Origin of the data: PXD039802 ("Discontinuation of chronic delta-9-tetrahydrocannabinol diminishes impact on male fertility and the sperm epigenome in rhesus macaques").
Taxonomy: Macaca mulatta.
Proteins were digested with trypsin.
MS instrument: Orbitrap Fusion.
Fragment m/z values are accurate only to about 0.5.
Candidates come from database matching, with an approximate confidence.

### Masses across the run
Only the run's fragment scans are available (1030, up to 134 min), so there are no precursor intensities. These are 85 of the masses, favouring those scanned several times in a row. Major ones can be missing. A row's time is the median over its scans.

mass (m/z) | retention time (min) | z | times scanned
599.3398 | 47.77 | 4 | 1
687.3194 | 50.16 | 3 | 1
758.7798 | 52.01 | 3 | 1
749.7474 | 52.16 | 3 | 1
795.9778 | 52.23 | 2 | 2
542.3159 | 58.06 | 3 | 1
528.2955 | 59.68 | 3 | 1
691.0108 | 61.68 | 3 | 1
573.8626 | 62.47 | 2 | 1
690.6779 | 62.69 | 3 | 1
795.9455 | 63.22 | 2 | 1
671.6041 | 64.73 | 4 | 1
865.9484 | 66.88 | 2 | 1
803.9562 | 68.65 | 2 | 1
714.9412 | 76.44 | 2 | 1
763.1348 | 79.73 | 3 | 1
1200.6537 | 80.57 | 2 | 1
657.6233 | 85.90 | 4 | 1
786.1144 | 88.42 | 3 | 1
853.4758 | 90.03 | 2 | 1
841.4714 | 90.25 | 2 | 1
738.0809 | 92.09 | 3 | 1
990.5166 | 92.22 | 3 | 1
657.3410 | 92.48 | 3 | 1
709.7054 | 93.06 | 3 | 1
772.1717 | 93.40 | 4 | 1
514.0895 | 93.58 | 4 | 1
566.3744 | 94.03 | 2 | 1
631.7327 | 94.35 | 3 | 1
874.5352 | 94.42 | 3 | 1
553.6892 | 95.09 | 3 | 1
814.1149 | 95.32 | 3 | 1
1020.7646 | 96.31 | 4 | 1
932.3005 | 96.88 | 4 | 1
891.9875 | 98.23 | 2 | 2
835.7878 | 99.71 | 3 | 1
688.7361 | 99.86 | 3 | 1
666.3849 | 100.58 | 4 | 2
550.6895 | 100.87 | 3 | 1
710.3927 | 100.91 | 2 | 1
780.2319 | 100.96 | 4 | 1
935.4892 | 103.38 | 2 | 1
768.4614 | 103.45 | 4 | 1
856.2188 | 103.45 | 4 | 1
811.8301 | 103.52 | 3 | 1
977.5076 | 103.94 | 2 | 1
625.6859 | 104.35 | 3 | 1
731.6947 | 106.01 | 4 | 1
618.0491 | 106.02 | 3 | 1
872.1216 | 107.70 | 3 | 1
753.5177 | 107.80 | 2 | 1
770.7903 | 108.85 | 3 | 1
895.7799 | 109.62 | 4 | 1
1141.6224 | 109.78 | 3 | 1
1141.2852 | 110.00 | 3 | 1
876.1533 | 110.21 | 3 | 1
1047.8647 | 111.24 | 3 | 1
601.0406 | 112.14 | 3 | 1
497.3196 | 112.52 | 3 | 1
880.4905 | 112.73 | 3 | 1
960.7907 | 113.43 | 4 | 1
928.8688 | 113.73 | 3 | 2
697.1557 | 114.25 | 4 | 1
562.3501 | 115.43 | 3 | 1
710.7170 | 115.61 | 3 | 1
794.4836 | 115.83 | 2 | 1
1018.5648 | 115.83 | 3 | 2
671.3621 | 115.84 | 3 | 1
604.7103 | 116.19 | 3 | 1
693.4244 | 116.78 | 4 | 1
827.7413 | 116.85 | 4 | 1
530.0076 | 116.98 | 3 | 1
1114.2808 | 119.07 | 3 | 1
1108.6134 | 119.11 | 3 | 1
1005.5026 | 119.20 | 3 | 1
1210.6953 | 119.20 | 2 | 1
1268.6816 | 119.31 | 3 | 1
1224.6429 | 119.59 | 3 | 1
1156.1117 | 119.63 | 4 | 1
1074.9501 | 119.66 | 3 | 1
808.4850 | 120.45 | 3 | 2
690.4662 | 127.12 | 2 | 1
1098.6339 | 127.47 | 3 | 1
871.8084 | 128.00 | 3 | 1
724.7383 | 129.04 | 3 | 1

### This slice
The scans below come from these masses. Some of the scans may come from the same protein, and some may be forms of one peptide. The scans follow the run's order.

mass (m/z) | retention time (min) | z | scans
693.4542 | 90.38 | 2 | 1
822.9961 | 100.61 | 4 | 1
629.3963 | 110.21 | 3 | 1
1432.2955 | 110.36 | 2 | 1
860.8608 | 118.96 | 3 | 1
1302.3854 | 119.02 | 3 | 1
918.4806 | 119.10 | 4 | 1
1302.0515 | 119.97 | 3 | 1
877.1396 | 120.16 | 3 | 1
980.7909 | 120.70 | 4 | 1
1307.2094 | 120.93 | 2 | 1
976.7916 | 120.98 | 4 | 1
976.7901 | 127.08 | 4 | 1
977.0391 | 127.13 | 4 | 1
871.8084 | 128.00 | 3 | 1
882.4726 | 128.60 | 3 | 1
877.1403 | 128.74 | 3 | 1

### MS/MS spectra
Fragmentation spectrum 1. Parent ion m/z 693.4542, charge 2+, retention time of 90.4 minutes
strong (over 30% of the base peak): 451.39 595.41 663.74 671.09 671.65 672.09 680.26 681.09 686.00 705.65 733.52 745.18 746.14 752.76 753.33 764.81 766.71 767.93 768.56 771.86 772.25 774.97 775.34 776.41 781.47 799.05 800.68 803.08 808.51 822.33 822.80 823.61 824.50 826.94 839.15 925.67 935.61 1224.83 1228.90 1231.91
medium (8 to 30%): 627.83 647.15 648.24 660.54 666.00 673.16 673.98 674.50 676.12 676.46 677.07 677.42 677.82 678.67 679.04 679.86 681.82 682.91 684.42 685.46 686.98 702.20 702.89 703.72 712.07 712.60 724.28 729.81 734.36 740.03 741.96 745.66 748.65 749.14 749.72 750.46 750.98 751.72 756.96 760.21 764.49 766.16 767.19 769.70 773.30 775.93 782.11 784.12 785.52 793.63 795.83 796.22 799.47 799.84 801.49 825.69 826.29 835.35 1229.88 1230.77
Leading candidate: [TMTpro]-GVTFLLK[TMTpro]
Confidence in the match: 0.90
Next best: none in contention
From: Alpha-1-B glycoprotein (A1BG, F7FJQ0)
Explained peaks: 451.39 = y1, 677.42 = y3, 925.67 = y5, 935.61 = b6, 660.54 = y3-NH3, 684.42 = precursor-H2O++

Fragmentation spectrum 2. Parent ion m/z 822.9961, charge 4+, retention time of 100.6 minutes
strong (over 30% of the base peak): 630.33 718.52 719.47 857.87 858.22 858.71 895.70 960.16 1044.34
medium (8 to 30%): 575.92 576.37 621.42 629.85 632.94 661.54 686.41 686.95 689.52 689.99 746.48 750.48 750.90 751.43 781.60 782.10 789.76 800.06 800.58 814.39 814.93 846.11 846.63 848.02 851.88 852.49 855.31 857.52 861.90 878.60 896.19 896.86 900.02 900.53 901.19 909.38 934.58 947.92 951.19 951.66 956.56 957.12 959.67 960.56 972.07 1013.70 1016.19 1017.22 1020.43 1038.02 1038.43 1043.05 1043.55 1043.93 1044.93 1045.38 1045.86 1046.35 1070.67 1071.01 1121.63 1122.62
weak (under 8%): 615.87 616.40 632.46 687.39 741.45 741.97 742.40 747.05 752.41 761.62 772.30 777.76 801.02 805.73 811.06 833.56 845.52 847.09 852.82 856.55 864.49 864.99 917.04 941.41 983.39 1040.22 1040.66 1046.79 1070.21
Leading candidate: [TMTpro]-AIGISNFNHLQVEAILNK[TMTpro]PGLK[TMTpro]
Confidence in the match: 0.99
Next best: none in contention
From: aldose reductase (EGK_14153, A0A8J8XER5)
Explained peaks: 621.42 = y3, 718.52 = y4, 895.70 = y11++, 959.67 = y12++, 1016.19 = y13++, 746.48 = b5, 1121.63 = b8, 630.33 = b9++, 750.48 = b11++, 800.06 = b12++, 864.49 = b13++, 900.02 = b14++, 956.56 = b15++, 1070.21 = b17++, 858.22 = b18+++, 719.47 = y4 isotope, 1122.62 = b8 isotope

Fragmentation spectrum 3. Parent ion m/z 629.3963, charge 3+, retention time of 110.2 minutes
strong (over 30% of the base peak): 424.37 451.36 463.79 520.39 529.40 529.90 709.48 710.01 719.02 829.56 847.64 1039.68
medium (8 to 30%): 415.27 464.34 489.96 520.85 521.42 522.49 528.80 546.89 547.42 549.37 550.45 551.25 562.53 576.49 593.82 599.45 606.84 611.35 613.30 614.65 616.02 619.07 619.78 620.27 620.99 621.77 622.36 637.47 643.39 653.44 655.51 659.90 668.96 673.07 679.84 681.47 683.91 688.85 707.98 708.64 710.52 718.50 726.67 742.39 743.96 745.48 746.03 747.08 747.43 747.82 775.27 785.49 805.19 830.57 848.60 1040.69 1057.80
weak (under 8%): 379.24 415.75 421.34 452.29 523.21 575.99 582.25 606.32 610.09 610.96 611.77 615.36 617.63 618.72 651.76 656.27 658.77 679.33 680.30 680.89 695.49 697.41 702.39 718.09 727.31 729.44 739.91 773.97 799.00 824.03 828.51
Leading candidate: [TMTpro]-GPALWPLPLSVK[TMTpro]
Confidence in the match: 0.99
Next best: none in contention
From: Beta-hexosaminidase (HEXB, A0A5F7ZGX4)
Explained peaks: 451.36 = y1, 550.45 = y2, 637.47 = y3, 847.64 = y5, 424.37 = y5++, 1057.80 = y7, 529.40 = y7++, 622.36 = y8++, 643.39 = b4, 829.56 = b5, 463.79 = b6++, 1039.68 = b7, 520.39 = b7++, 668.96 = b10++, 718.50 = b11++, 709.48 = b11-H2O++, 452.29 = y1 isotope, 848.60 = y5 isotope, 1040.69 = b7 isotope

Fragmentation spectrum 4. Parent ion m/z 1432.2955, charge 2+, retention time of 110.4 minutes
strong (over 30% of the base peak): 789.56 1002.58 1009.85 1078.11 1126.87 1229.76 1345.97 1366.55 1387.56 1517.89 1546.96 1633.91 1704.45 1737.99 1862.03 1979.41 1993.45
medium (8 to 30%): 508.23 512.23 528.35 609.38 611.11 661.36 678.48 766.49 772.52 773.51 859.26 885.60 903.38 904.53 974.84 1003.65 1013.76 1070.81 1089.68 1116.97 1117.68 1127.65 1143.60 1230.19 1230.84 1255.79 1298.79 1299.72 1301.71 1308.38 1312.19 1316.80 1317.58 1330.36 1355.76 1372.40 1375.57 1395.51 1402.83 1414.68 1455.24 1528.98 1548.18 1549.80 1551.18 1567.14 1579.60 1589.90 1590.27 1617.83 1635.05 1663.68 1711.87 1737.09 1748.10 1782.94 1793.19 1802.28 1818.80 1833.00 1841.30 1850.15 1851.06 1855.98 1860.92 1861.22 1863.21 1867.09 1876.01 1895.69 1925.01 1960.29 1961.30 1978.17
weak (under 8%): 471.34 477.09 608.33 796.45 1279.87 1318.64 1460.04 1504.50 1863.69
Leading candidate: unknown

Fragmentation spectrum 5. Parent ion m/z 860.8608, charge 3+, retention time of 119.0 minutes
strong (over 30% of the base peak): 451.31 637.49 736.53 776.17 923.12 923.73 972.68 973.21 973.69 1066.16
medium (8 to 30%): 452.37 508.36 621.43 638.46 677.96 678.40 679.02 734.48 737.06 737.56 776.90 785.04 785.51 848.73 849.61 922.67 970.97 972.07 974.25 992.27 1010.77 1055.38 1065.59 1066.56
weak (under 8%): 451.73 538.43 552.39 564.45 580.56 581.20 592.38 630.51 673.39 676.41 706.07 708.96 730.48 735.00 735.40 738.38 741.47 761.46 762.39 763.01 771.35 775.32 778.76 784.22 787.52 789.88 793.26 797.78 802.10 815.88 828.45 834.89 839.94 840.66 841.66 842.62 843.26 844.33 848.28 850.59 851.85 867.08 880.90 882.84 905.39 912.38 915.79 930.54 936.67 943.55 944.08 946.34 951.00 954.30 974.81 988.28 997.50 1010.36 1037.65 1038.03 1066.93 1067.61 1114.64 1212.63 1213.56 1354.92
Leading candidate: [TMTpro]-ILVVSNPVDILTYIVWK[TMTpro]
Confidence in the match: 0.90
Next best: none in contention
From: L-lactate dehydrogenase (LDHC, F6R1L3)
Explained peaks: 451.31 = y1, 637.49 = y2, 736.53 = y3, 630.51 = b3, 930.54 = b6, 621.43 = b9++, 1354.92 = b10, 677.96 = b10++, 734.48 = b11++, 785.04 = b12++, 923.12 = b14++, 972.68 = b15++, 1065.59 = b16++, 1010.77 = b7-NH3, 776.17 = b12-H2O++, 638.46 = y2 isotope

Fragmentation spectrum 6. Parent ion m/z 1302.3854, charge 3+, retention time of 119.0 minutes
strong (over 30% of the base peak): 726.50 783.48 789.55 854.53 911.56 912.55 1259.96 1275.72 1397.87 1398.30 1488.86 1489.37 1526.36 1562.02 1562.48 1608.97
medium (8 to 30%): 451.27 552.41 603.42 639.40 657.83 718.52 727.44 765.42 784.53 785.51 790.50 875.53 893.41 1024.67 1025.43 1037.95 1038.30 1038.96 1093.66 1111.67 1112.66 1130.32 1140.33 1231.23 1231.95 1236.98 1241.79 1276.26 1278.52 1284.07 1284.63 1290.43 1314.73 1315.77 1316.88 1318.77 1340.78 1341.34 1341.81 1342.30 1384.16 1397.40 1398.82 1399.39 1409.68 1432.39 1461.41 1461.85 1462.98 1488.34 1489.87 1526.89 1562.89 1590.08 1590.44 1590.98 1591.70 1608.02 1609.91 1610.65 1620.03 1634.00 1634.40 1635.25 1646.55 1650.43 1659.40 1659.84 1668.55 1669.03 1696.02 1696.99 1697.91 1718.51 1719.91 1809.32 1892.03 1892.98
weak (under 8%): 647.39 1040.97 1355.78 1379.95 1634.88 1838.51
Leading candidate: [TMTpro]-ALASAAPSQN[Deamidated]VFFSPVSISVSLAMLSLGAGSSTK[TMTpro]
Confidence in the match: 0.40
Next best: [TMTpro]-ALASAAPSQ[Deamidated]NVFFSPVSISVSLAMLSLGAGSSTK[TMTpro] (0.15)
The peaks do not settle the modification site.
From: Serpin family A member 5 (SERPINA5, A0A5F8AF89), if the peptide is right
Explained peaks, assuming the first: 451.27 = y1, 552.41 = y2, 639.40 = y3, 726.50 = y4, 783.48 = y5, 854.53 = y6, 911.56 = y7, 1024.67 = y8, 1111.67 = y9, 1355.78 = y11, 647.39 = b4, 718.52 = b5, 789.55 = b6, 1696.99 = b14, 1892.98 = b16, 1275.72 = b23++, 1341.34 = b24++, 1397.87 = b25++, 1526.36 = b28++, 1562.02 = b29++, 1590.44 = b30++, 1634.00 = b31++, 1093.66 = y9-H2O, 1608.97 = y14-H2O, 1038.30 = b18-H2O++, 1231.23 = b22-H2O++, 1432.39 = b26-H2O++, 1488.86 = b27-H2O++, 1668.55 = b32-H2O++, 727.44 = y4 isotope, 784.53 = y5 isotope, 790.50 = b6 isotope, 912.55 = y7 isotope, 1112.66 = y9 isotope, 1697.91 = b14 isotope

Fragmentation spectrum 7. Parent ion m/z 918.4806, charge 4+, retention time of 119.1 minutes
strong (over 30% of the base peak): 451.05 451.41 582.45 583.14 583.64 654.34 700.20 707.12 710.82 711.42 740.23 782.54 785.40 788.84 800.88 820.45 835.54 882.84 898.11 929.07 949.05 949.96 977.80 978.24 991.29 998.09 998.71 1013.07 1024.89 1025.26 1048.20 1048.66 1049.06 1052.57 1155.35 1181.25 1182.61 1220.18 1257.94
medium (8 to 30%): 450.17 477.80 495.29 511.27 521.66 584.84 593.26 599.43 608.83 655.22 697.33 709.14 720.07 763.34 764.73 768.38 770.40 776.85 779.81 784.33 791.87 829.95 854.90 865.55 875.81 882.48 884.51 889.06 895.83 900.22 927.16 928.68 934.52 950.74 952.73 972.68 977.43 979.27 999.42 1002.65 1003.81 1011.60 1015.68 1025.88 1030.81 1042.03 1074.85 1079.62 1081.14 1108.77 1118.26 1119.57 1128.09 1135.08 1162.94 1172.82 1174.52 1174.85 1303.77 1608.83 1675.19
Leading candidate: [TMTpro]-DGFQLSLGNALFTDLVVDVQDTFMSAMK[TMTpro]
Confidence in the match: 0.90
Next best: none in contention
From: Serpin family A member 5 (SERPINA5, A0A5F8AF89)
Explained peaks: 451.41 = y1, 582.45 = y2, 740.23 = y4, 1119.57 = y7, 1052.57 = y16++, 1182.61 = y18++, 1303.77 = y21++, 865.55 = b5, 949.05 = b15++, 998.71 = b16++, 1048.20 = b17++, 1155.35 = b19++, 934.52 = b6-H2O

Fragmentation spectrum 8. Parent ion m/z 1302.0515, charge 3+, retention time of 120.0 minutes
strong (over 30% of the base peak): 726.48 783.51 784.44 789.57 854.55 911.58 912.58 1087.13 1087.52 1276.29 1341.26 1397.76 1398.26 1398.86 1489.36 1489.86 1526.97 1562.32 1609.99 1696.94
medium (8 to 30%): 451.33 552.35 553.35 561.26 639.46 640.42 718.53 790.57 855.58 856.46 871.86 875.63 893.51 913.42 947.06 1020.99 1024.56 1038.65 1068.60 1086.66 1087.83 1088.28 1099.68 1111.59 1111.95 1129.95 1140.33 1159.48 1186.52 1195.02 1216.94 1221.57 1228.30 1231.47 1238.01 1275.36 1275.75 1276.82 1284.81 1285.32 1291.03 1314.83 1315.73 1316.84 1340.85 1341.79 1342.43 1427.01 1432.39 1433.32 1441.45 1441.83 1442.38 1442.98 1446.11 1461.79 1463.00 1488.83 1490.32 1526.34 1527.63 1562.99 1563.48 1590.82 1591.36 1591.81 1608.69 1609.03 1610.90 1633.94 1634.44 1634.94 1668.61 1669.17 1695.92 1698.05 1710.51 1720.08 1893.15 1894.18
Leading candidate: [TMTpro]-ALASAAPSQNVFFSPVSISVSLAMLSLGAGSSTK[TMTpro]
Confidence in the match: 0.90
Next best: none in contention
From: Serpin family A member 5 (SERPINA5, A0A5F8AF89)
Explained peaks: 451.33 = y1, 552.35 = y2, 639.46 = y3, 726.48 = y4, 783.51 = y5, 854.55 = y6, 911.58 = y7, 1024.56 = y8, 1111.59 = y9, 718.53 = b5, 789.57 = b6, 1314.83 = b11, 1461.79 = b12, 1695.92 = b14, 1275.36 = b23++, 1340.85 = b24++, 1397.76 = b25++, 893.51 = y7-H2O, 1609.03 = b13 or y14-H2O, 553.35 = y2 isotope, 784.44 = y5 isotope, 790.57 = b6 isotope, 855.58 = y6 isotope, 912.58 = y7 isotope, 1315.73 = b11 isotope

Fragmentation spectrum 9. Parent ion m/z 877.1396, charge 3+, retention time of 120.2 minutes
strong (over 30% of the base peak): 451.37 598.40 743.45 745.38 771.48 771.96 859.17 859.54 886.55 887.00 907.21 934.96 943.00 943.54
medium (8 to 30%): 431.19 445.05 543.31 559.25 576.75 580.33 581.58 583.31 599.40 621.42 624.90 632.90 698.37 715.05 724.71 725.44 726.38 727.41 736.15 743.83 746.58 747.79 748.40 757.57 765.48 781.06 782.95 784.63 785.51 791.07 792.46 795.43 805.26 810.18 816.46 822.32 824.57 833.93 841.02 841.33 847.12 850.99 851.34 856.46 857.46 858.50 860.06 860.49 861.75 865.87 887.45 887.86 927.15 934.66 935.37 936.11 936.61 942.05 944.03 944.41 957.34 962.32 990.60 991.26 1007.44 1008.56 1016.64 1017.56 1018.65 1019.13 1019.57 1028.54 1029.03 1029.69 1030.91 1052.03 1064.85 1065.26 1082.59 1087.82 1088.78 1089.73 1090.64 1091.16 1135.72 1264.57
Leading candidate: [TMTpro]-NLDSNAVM[Oxidation]VMVNYIFFK[TMTpro]
Confidence in the match: 0.85
Next best: none in contention
From: Serpin family A member 5 (SERPINA5, A0A5F8AF89)
Explained peaks: 451.37 = y1, 598.40 = y2, 745.38 = y3, 858.50 = y4, 1135.72 = y6, 583.31 = b8++, 1264.57 = b9, 632.90 = b9++, 698.37 = b10++, 886.55 = b13++, 943.00 = b14++, 1016.64 = b15++, 599.40 = y2 isotope, 746.58 = y3 isotope

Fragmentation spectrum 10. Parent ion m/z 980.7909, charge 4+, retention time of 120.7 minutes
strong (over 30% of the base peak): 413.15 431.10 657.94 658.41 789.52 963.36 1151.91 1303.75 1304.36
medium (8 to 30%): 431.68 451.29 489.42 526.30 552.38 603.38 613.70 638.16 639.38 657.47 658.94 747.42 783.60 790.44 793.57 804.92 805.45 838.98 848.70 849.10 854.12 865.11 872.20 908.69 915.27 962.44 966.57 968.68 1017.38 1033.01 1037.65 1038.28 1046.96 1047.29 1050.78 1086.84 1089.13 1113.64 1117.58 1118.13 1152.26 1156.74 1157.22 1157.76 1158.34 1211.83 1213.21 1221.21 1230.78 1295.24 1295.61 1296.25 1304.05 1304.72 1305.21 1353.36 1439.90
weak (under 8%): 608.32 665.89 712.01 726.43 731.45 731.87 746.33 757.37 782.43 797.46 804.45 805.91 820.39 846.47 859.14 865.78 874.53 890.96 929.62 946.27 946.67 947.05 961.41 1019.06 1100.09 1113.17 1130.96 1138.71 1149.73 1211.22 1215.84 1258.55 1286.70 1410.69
Compared with scan 8, this peptide measures about 16.00 Da heavier. The peaks in common include that scan's b6, y1, y2, y3, y4 and y5.
Leading candidate: [TMTpro]-ALASAAPSQNVFFSPVSISVSLAM[Oxidation]LSLGAGSSTK[TMTpro]
Confidence in the match: 0.90
Next best: none in contention
From: Serpin family A member 5 (SERPINA5, A0A5F8AF89)
Explained peaks: 451.29 = y1, 552.38 = y2, 639.38 = y3, 726.43 = y4, 783.60 = y5, 915.27 = y16++, 1113.17 = y20++, 1156.74 = y21++, 1303.75 = y23++, 1353.36 = y24++, 489.42 = b2, 789.52 = b6, 1215.84 = b10, 657.94 = b11++, 1439.90 = b26-H2O++, 1286.70 = a11, 790.44 = b6 isotope

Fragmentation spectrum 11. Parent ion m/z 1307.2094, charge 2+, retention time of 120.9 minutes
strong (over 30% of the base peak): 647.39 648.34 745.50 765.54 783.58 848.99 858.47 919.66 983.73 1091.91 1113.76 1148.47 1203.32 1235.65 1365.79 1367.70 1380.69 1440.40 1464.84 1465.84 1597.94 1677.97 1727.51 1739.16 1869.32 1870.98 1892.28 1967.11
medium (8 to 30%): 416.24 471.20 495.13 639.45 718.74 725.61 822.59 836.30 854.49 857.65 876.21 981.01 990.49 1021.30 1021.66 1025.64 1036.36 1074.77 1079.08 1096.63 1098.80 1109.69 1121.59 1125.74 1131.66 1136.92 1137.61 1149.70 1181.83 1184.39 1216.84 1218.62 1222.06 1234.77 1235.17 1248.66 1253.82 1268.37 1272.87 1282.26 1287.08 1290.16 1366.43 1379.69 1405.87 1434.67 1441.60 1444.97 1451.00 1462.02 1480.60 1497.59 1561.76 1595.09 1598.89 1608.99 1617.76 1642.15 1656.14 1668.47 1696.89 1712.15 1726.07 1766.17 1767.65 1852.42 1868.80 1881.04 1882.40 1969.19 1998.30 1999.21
Relative to scan 9, this peptide measures about 15.99 Da lighter. The peaks in common include scan 9's y3 and y4. Moved by the same mass: scan 9's b9 to 1248.66.
Leading candidate: [TMTpro]-NLDSNAVMVMVNYIFFK[TMTpro]
Confidence in the match: 0.99
Next best: none in contention
From: Serpin family A member 5 (SERPINA5, A0A5F8AF89)
Explained peaks: 745.50 = y3, 858.47 = y4, 1021.66 = y5, 1234.77 = y7, 1365.79 = y8, 1464.84 = y9, 1967.11 = y14, 647.39 = b3, 919.66 = b6, 1248.66 = b9, 1379.69 = b10, 1677.97 = y11-NH3, 1131.66 = b8-H2O, 1121.59 = a8, 1465.84 = y9 isotope

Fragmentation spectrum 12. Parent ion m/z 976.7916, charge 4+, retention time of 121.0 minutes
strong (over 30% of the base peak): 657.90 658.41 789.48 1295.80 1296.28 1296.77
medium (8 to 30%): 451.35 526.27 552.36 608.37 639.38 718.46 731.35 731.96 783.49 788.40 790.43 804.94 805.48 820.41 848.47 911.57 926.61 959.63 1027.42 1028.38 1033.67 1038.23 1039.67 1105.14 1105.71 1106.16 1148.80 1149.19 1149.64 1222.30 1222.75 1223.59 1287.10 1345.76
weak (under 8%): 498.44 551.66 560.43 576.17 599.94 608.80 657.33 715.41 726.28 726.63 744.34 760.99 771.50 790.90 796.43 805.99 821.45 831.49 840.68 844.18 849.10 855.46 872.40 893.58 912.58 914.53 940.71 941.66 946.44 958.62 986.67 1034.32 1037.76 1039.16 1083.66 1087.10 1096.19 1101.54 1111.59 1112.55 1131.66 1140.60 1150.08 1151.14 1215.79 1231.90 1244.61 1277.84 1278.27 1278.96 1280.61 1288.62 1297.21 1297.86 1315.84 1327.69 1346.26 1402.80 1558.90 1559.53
Same neutral mass as scan 8, in a different charge state. Shared peaks include scan 8's b5, b6, y1, y2, y3, y5, y7 and y9.
Leading candidate: [TMTpro]-ALASAAPSQNVFFSPVSISVSLAMLSLGAGSSTK[TMTpro]
Confidence in the match: 0.90
Next best: none in contention
From: Serpin family A member 5 (SERPINA5, A0A5F8AF89)
Explained peaks: 451.35 = y1, 552.36 = y2, 639.38 = y3, 783.49 = y5, 911.57 = y7, 1111.59 = y9, 1105.14 = y20++, 1148.80 = y21++, 1222.30 = y22++, 1295.80 = y23++, 560.43 = b3, 718.46 = b5, 789.48 = b6, 1101.54 = b9, 1215.79 = b10, 608.37 = b10++, 657.90 = b11++, 848.47 = b14++, 893.58 = y7-H2O, 771.50 = b6-H2O, 1083.66 = b9-H2O, 804.94 = b13++ or y14-H2O++, 790.43 = b6 isotope, 1112.55 = y9 isotope

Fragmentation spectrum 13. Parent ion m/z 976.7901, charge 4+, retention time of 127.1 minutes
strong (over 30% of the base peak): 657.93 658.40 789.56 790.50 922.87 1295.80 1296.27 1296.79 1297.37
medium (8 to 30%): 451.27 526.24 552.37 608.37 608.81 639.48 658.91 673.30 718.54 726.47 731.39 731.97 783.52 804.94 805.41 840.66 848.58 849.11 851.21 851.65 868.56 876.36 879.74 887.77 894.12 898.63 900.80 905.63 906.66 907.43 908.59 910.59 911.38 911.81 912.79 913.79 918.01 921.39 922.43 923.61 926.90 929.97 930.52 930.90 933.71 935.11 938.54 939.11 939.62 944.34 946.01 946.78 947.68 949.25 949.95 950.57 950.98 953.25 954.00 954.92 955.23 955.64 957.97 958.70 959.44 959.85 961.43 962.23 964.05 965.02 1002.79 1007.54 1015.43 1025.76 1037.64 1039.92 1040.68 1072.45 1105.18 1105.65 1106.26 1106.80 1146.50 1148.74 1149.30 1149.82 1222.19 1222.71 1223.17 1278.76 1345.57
The same neutral mass as scan 8, at another charge, but 7 min later. Recurring here: scan 8's b5, b6, y1, y2, y3, y4, y5 and y7.
Leading candidate: [TMTpro]-ALASAAPSQNVFFSPVSISVSLAMLSLGAGSSTK[TMTpro]
Confidence in the match: 0.90
Next best: none in contention
From: Serpin family A member 5 (SERPINA5, A0A5F8AF89)
Explained peaks: 451.27 = y1, 552.37 = y2, 639.48 = y3, 726.47 = y4, 783.52 = y5, 911.38 = y7, 1105.18 = y20++, 1148.74 = y21++, 1222.19 = y22++, 1295.80 = y23++, 1345.57 = y24++, 718.54 = b5, 789.56 = b6, 657.93 = b11++, 868.56 = b7-H2O, 1296.79 = b11-H2O, 790.50 = b6 isotope

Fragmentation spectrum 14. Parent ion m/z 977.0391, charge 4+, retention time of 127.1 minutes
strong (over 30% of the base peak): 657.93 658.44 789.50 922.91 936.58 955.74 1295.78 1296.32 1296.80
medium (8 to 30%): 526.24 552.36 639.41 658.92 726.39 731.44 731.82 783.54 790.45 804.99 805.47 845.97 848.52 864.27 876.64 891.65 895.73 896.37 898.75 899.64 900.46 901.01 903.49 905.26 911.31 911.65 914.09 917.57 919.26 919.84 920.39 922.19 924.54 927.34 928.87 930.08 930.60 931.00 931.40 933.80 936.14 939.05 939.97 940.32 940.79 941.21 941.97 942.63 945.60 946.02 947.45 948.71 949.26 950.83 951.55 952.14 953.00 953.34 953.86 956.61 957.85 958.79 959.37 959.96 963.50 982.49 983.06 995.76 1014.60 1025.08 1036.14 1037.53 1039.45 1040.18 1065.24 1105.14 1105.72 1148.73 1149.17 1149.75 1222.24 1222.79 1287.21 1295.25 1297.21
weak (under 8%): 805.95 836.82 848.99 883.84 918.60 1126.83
Leading candidate: [TMTpro]-ALASAAPSQNVFFSPVSISVSLAMLSLGAGSSTK[TMTpro] picked at isotope +1
Confidence in the match: 0.65
Next best: [TMTpro]-ALASAAPSQN[Deamidated]VFFSPVSISVSLAMLSLGAGSSTK[TMTpro] (0.20); [TMTpro]-ALASAAPSQ[Deamidated]NVFFSPVSISVSLAMLSLGAGSSTK[TMTpro] (0.05)
The 1 Da shift has two readings: isotope or deamidation.
From: Serpin family A member 5 (SERPINA5, A0A5F8AF89)
Explained peaks, assuming the first: 552.36 = y2, 639.41 = y3, 726.39 = y4, 783.54 = y5, 911.65 = y7, 1105.14 = y20++, 1148.73 = y21++, 1222.24 = y22++, 1295.78 = y23++, 789.50 = b6, 657.93 = b11++, 790.45 = b6 isotope

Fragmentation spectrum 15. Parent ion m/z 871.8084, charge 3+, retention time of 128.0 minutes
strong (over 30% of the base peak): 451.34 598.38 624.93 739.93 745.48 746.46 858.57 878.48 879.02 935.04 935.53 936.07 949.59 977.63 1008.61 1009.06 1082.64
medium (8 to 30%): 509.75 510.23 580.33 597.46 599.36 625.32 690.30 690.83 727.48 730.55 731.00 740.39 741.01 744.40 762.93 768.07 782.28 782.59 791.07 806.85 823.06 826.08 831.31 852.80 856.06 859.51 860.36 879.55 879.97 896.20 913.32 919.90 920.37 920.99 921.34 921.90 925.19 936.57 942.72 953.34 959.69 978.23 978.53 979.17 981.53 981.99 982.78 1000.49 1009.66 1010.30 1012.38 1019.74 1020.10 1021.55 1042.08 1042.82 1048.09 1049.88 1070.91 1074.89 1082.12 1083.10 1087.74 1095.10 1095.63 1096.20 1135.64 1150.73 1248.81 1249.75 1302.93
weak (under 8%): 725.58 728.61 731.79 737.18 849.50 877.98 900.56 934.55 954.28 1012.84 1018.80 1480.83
Same neutral mass as scan 11, in a different charge state, but 7 min later. Shared peaks include scan 11's b9, y3, y4 and y5.
Leading candidate: [TMTpro]-NLDSNAVMVMVNYIFFK[TMTpro]
Confidence in the match: 0.90
Next best: none in contention
From: Serpin family A member 5 (SERPINA5, A0A5F8AF89)
Explained peaks: 451.34 = y1, 598.38 = y2, 745.48 = y3, 858.57 = y4, 1021.55 = y5, 1135.64 = y6, 1018.80 = b7, 1248.81 = b9, 624.93 = b9++, 690.30 = b10++, 739.93 = b11++, 878.48 = b13++, 935.04 = b14++, 1008.61 = b15++, 1082.12 = b16++, 727.48 = y3-H2O, 599.36 = y2 isotope, 728.61 = y3-H2O isotope, 746.46 = y3 isotope, 859.51 = y4 isotope, 1249.75 = b9 isotope

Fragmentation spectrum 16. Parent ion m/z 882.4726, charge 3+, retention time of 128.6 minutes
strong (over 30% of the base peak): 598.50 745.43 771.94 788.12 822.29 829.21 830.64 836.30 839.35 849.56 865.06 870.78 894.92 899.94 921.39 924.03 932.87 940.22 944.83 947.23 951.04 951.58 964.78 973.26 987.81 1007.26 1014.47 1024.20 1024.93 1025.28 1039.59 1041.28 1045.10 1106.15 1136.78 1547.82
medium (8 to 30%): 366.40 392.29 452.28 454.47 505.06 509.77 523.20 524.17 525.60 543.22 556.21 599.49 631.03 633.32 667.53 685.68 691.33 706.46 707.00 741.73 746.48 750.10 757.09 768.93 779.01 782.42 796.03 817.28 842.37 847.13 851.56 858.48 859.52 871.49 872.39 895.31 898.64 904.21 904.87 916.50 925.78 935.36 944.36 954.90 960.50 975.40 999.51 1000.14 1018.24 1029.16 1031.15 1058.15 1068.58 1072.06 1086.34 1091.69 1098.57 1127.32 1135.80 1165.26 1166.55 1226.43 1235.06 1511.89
Compared with scan 9, the neutral mass is about 16.00 Da heavier. Recurring here: scan 9's y2, y3, y4 and y6. Shifted by that mass, divided by the ion's charge: scan 9's b13++ to 894.92, b14++ to 951.04, b15++ to 1024.93.
Leading candidate: [TMTpro]-NLDSNAVM[Oxidation]VM[Oxidation]VNYIFFK[TMTpro]
Confidence in the match: 0.90
Next best: none in contention
From: Serpin family A member 5 (SERPINA5, A0A5F8AF89)
Explained peaks: 598.50 = y2, 745.43 = y3, 858.48 = y4, 1135.80 = y6, 691.33 = y8++, 899.94 = y12++, 1000.14 = y14++, 894.92 = b13++, 951.04 = b14++, 1024.93 = b15++, 706.46 = b10++ or a4, 599.49 = y2 isotope, 746.48 = y3 isotope

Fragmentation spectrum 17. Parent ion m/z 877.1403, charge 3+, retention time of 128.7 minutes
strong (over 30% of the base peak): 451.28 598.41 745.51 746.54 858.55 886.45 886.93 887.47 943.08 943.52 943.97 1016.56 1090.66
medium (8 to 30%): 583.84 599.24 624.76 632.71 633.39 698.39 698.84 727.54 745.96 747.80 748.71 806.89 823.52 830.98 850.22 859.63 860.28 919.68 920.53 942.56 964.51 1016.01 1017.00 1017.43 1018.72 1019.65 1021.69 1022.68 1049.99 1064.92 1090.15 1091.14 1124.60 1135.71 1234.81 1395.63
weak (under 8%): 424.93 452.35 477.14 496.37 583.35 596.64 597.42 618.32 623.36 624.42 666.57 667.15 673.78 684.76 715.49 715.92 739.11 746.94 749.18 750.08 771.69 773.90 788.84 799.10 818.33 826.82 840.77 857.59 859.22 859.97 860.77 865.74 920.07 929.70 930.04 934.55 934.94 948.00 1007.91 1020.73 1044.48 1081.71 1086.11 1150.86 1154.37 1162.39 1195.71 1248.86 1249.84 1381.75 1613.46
The same precursor as scan 9, but 9 min later. The peaks in common include scan 9's b13++, b14++, b15++, y1, y2, y3, y4 and y6.
Leading candidate: [TMTpro]-NLDSNAVM[Oxidation]VMVNYIFFK[TMTpro]
Confidence in the match: 0.55
Next best: [TMTpro]-NLDSNAVMVM[Oxidation]VNYIFFK[TMTpro] (0.40)
The peaks do not settle the modification site.
From: Serpin family A member 5 (SERPINA5, A0A5F8AF89)
Explained peaks, assuming the first: 451.28 = y1, 598.41 = y2, 745.51 = y3, 858.55 = y4, 1021.69 = y5, 1135.71 = y6, 1234.81 = y7, 806.89 = y10++, 1049.99 = y15++, 583.35 = b8++, 632.71 = b9++, 1395.63 = b10, 698.39 = b10++, 747.80 = b11++, 886.45 = b13++, 943.08 = b14++, 1016.56 = b15++, 1090.15 = b16++, 727.54 = y3-H2O, 452.35 = y1 isotope, 599.24 = y2 isotope

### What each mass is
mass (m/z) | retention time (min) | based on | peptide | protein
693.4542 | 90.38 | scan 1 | [TMTpro]-GVTFLLK[TMTpro] | A1BG
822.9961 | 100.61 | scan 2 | [TMTpro]-AIGISNFNHLQVEAILNK[TMTpro]PGLK[TMTpro] | aldose reductase (A0A8J8XER5)
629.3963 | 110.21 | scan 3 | [TMTpro]-GPALWPLPLSVK[TMTpro] | HEXB
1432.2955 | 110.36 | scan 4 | unassigned | -
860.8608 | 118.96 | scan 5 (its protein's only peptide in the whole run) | [TMTpro]-ILVVSNPVDILTYIVWK[TMTpro] | LDHC (rests on one peptide)
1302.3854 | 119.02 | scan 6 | [TMTpro]-ALASAAPSQN[Deamidated]VFFSPVSISVSLAMLSLGAGSSTK[TMTpro] (only a guess) | SERPINA5, if the peptide is right
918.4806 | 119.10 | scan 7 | [TMTpro]-DGFQLSLGNALFTDLVVDVQDTFMSAMK[TMTpro] | SERPINA5
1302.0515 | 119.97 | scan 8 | [TMTpro]-ALASAAPSQNVFFSPVSISVSLAMLSLGAGSSTK[TMTpro] | SERPINA5
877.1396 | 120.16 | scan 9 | [TMTpro]-NLDSNAVM[Oxidation]VMVNYIFFK[TMTpro] | SERPINA5
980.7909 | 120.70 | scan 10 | [TMTpro]-ALASAAPSQNVFFSPVSISVSLAM[Oxidation]LSLGAGSSTK[TMTpro] | SERPINA5
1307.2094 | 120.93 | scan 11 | [TMTpro]-NLDSNAVMVMVNYIFFK[TMTpro] | SERPINA5
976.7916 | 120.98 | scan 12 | [TMTpro]-ALASAAPSQNVFFSPVSISVSLAMLSLGAGSSTK[TMTpro] | SERPINA5
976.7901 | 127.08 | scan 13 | [TMTpro]-ALASAAPSQNVFFSPVSISVSLAMLSLGAGSSTK[TMTpro] | SERPINA5
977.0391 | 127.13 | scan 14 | [TMTpro]-ALASAAPSQNVFFSPVSISVSLAMLSLGAGSSTK[TMTpro] picked at isotope +1 (uncertain) | SERPINA5
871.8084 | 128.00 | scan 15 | [TMTpro]-NLDSNAVMVMVNYIFFK[TMTpro] | SERPINA5
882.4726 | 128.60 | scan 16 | [TMTpro]-NLDSNAVM[Oxidation]VM[Oxidation]VNYIFFK[TMTpro] | SERPINA5
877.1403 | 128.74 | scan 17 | [TMTpro]-NLDSNAVM[Oxidation]VMVNYIFFK[TMTpro] (site uncertain) | SERPINA5

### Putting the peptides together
- Scans 7, 8, 9, 10, 11, 12, 13, 14, 15, 16 and 17: 3 peptides of Serpin family A member 5 (SERPINA5, A0A5F8AF89). These scans cover residues 158-191, 226-253 and 293-309 of its 1039 residues. Scan 6 may belong here too.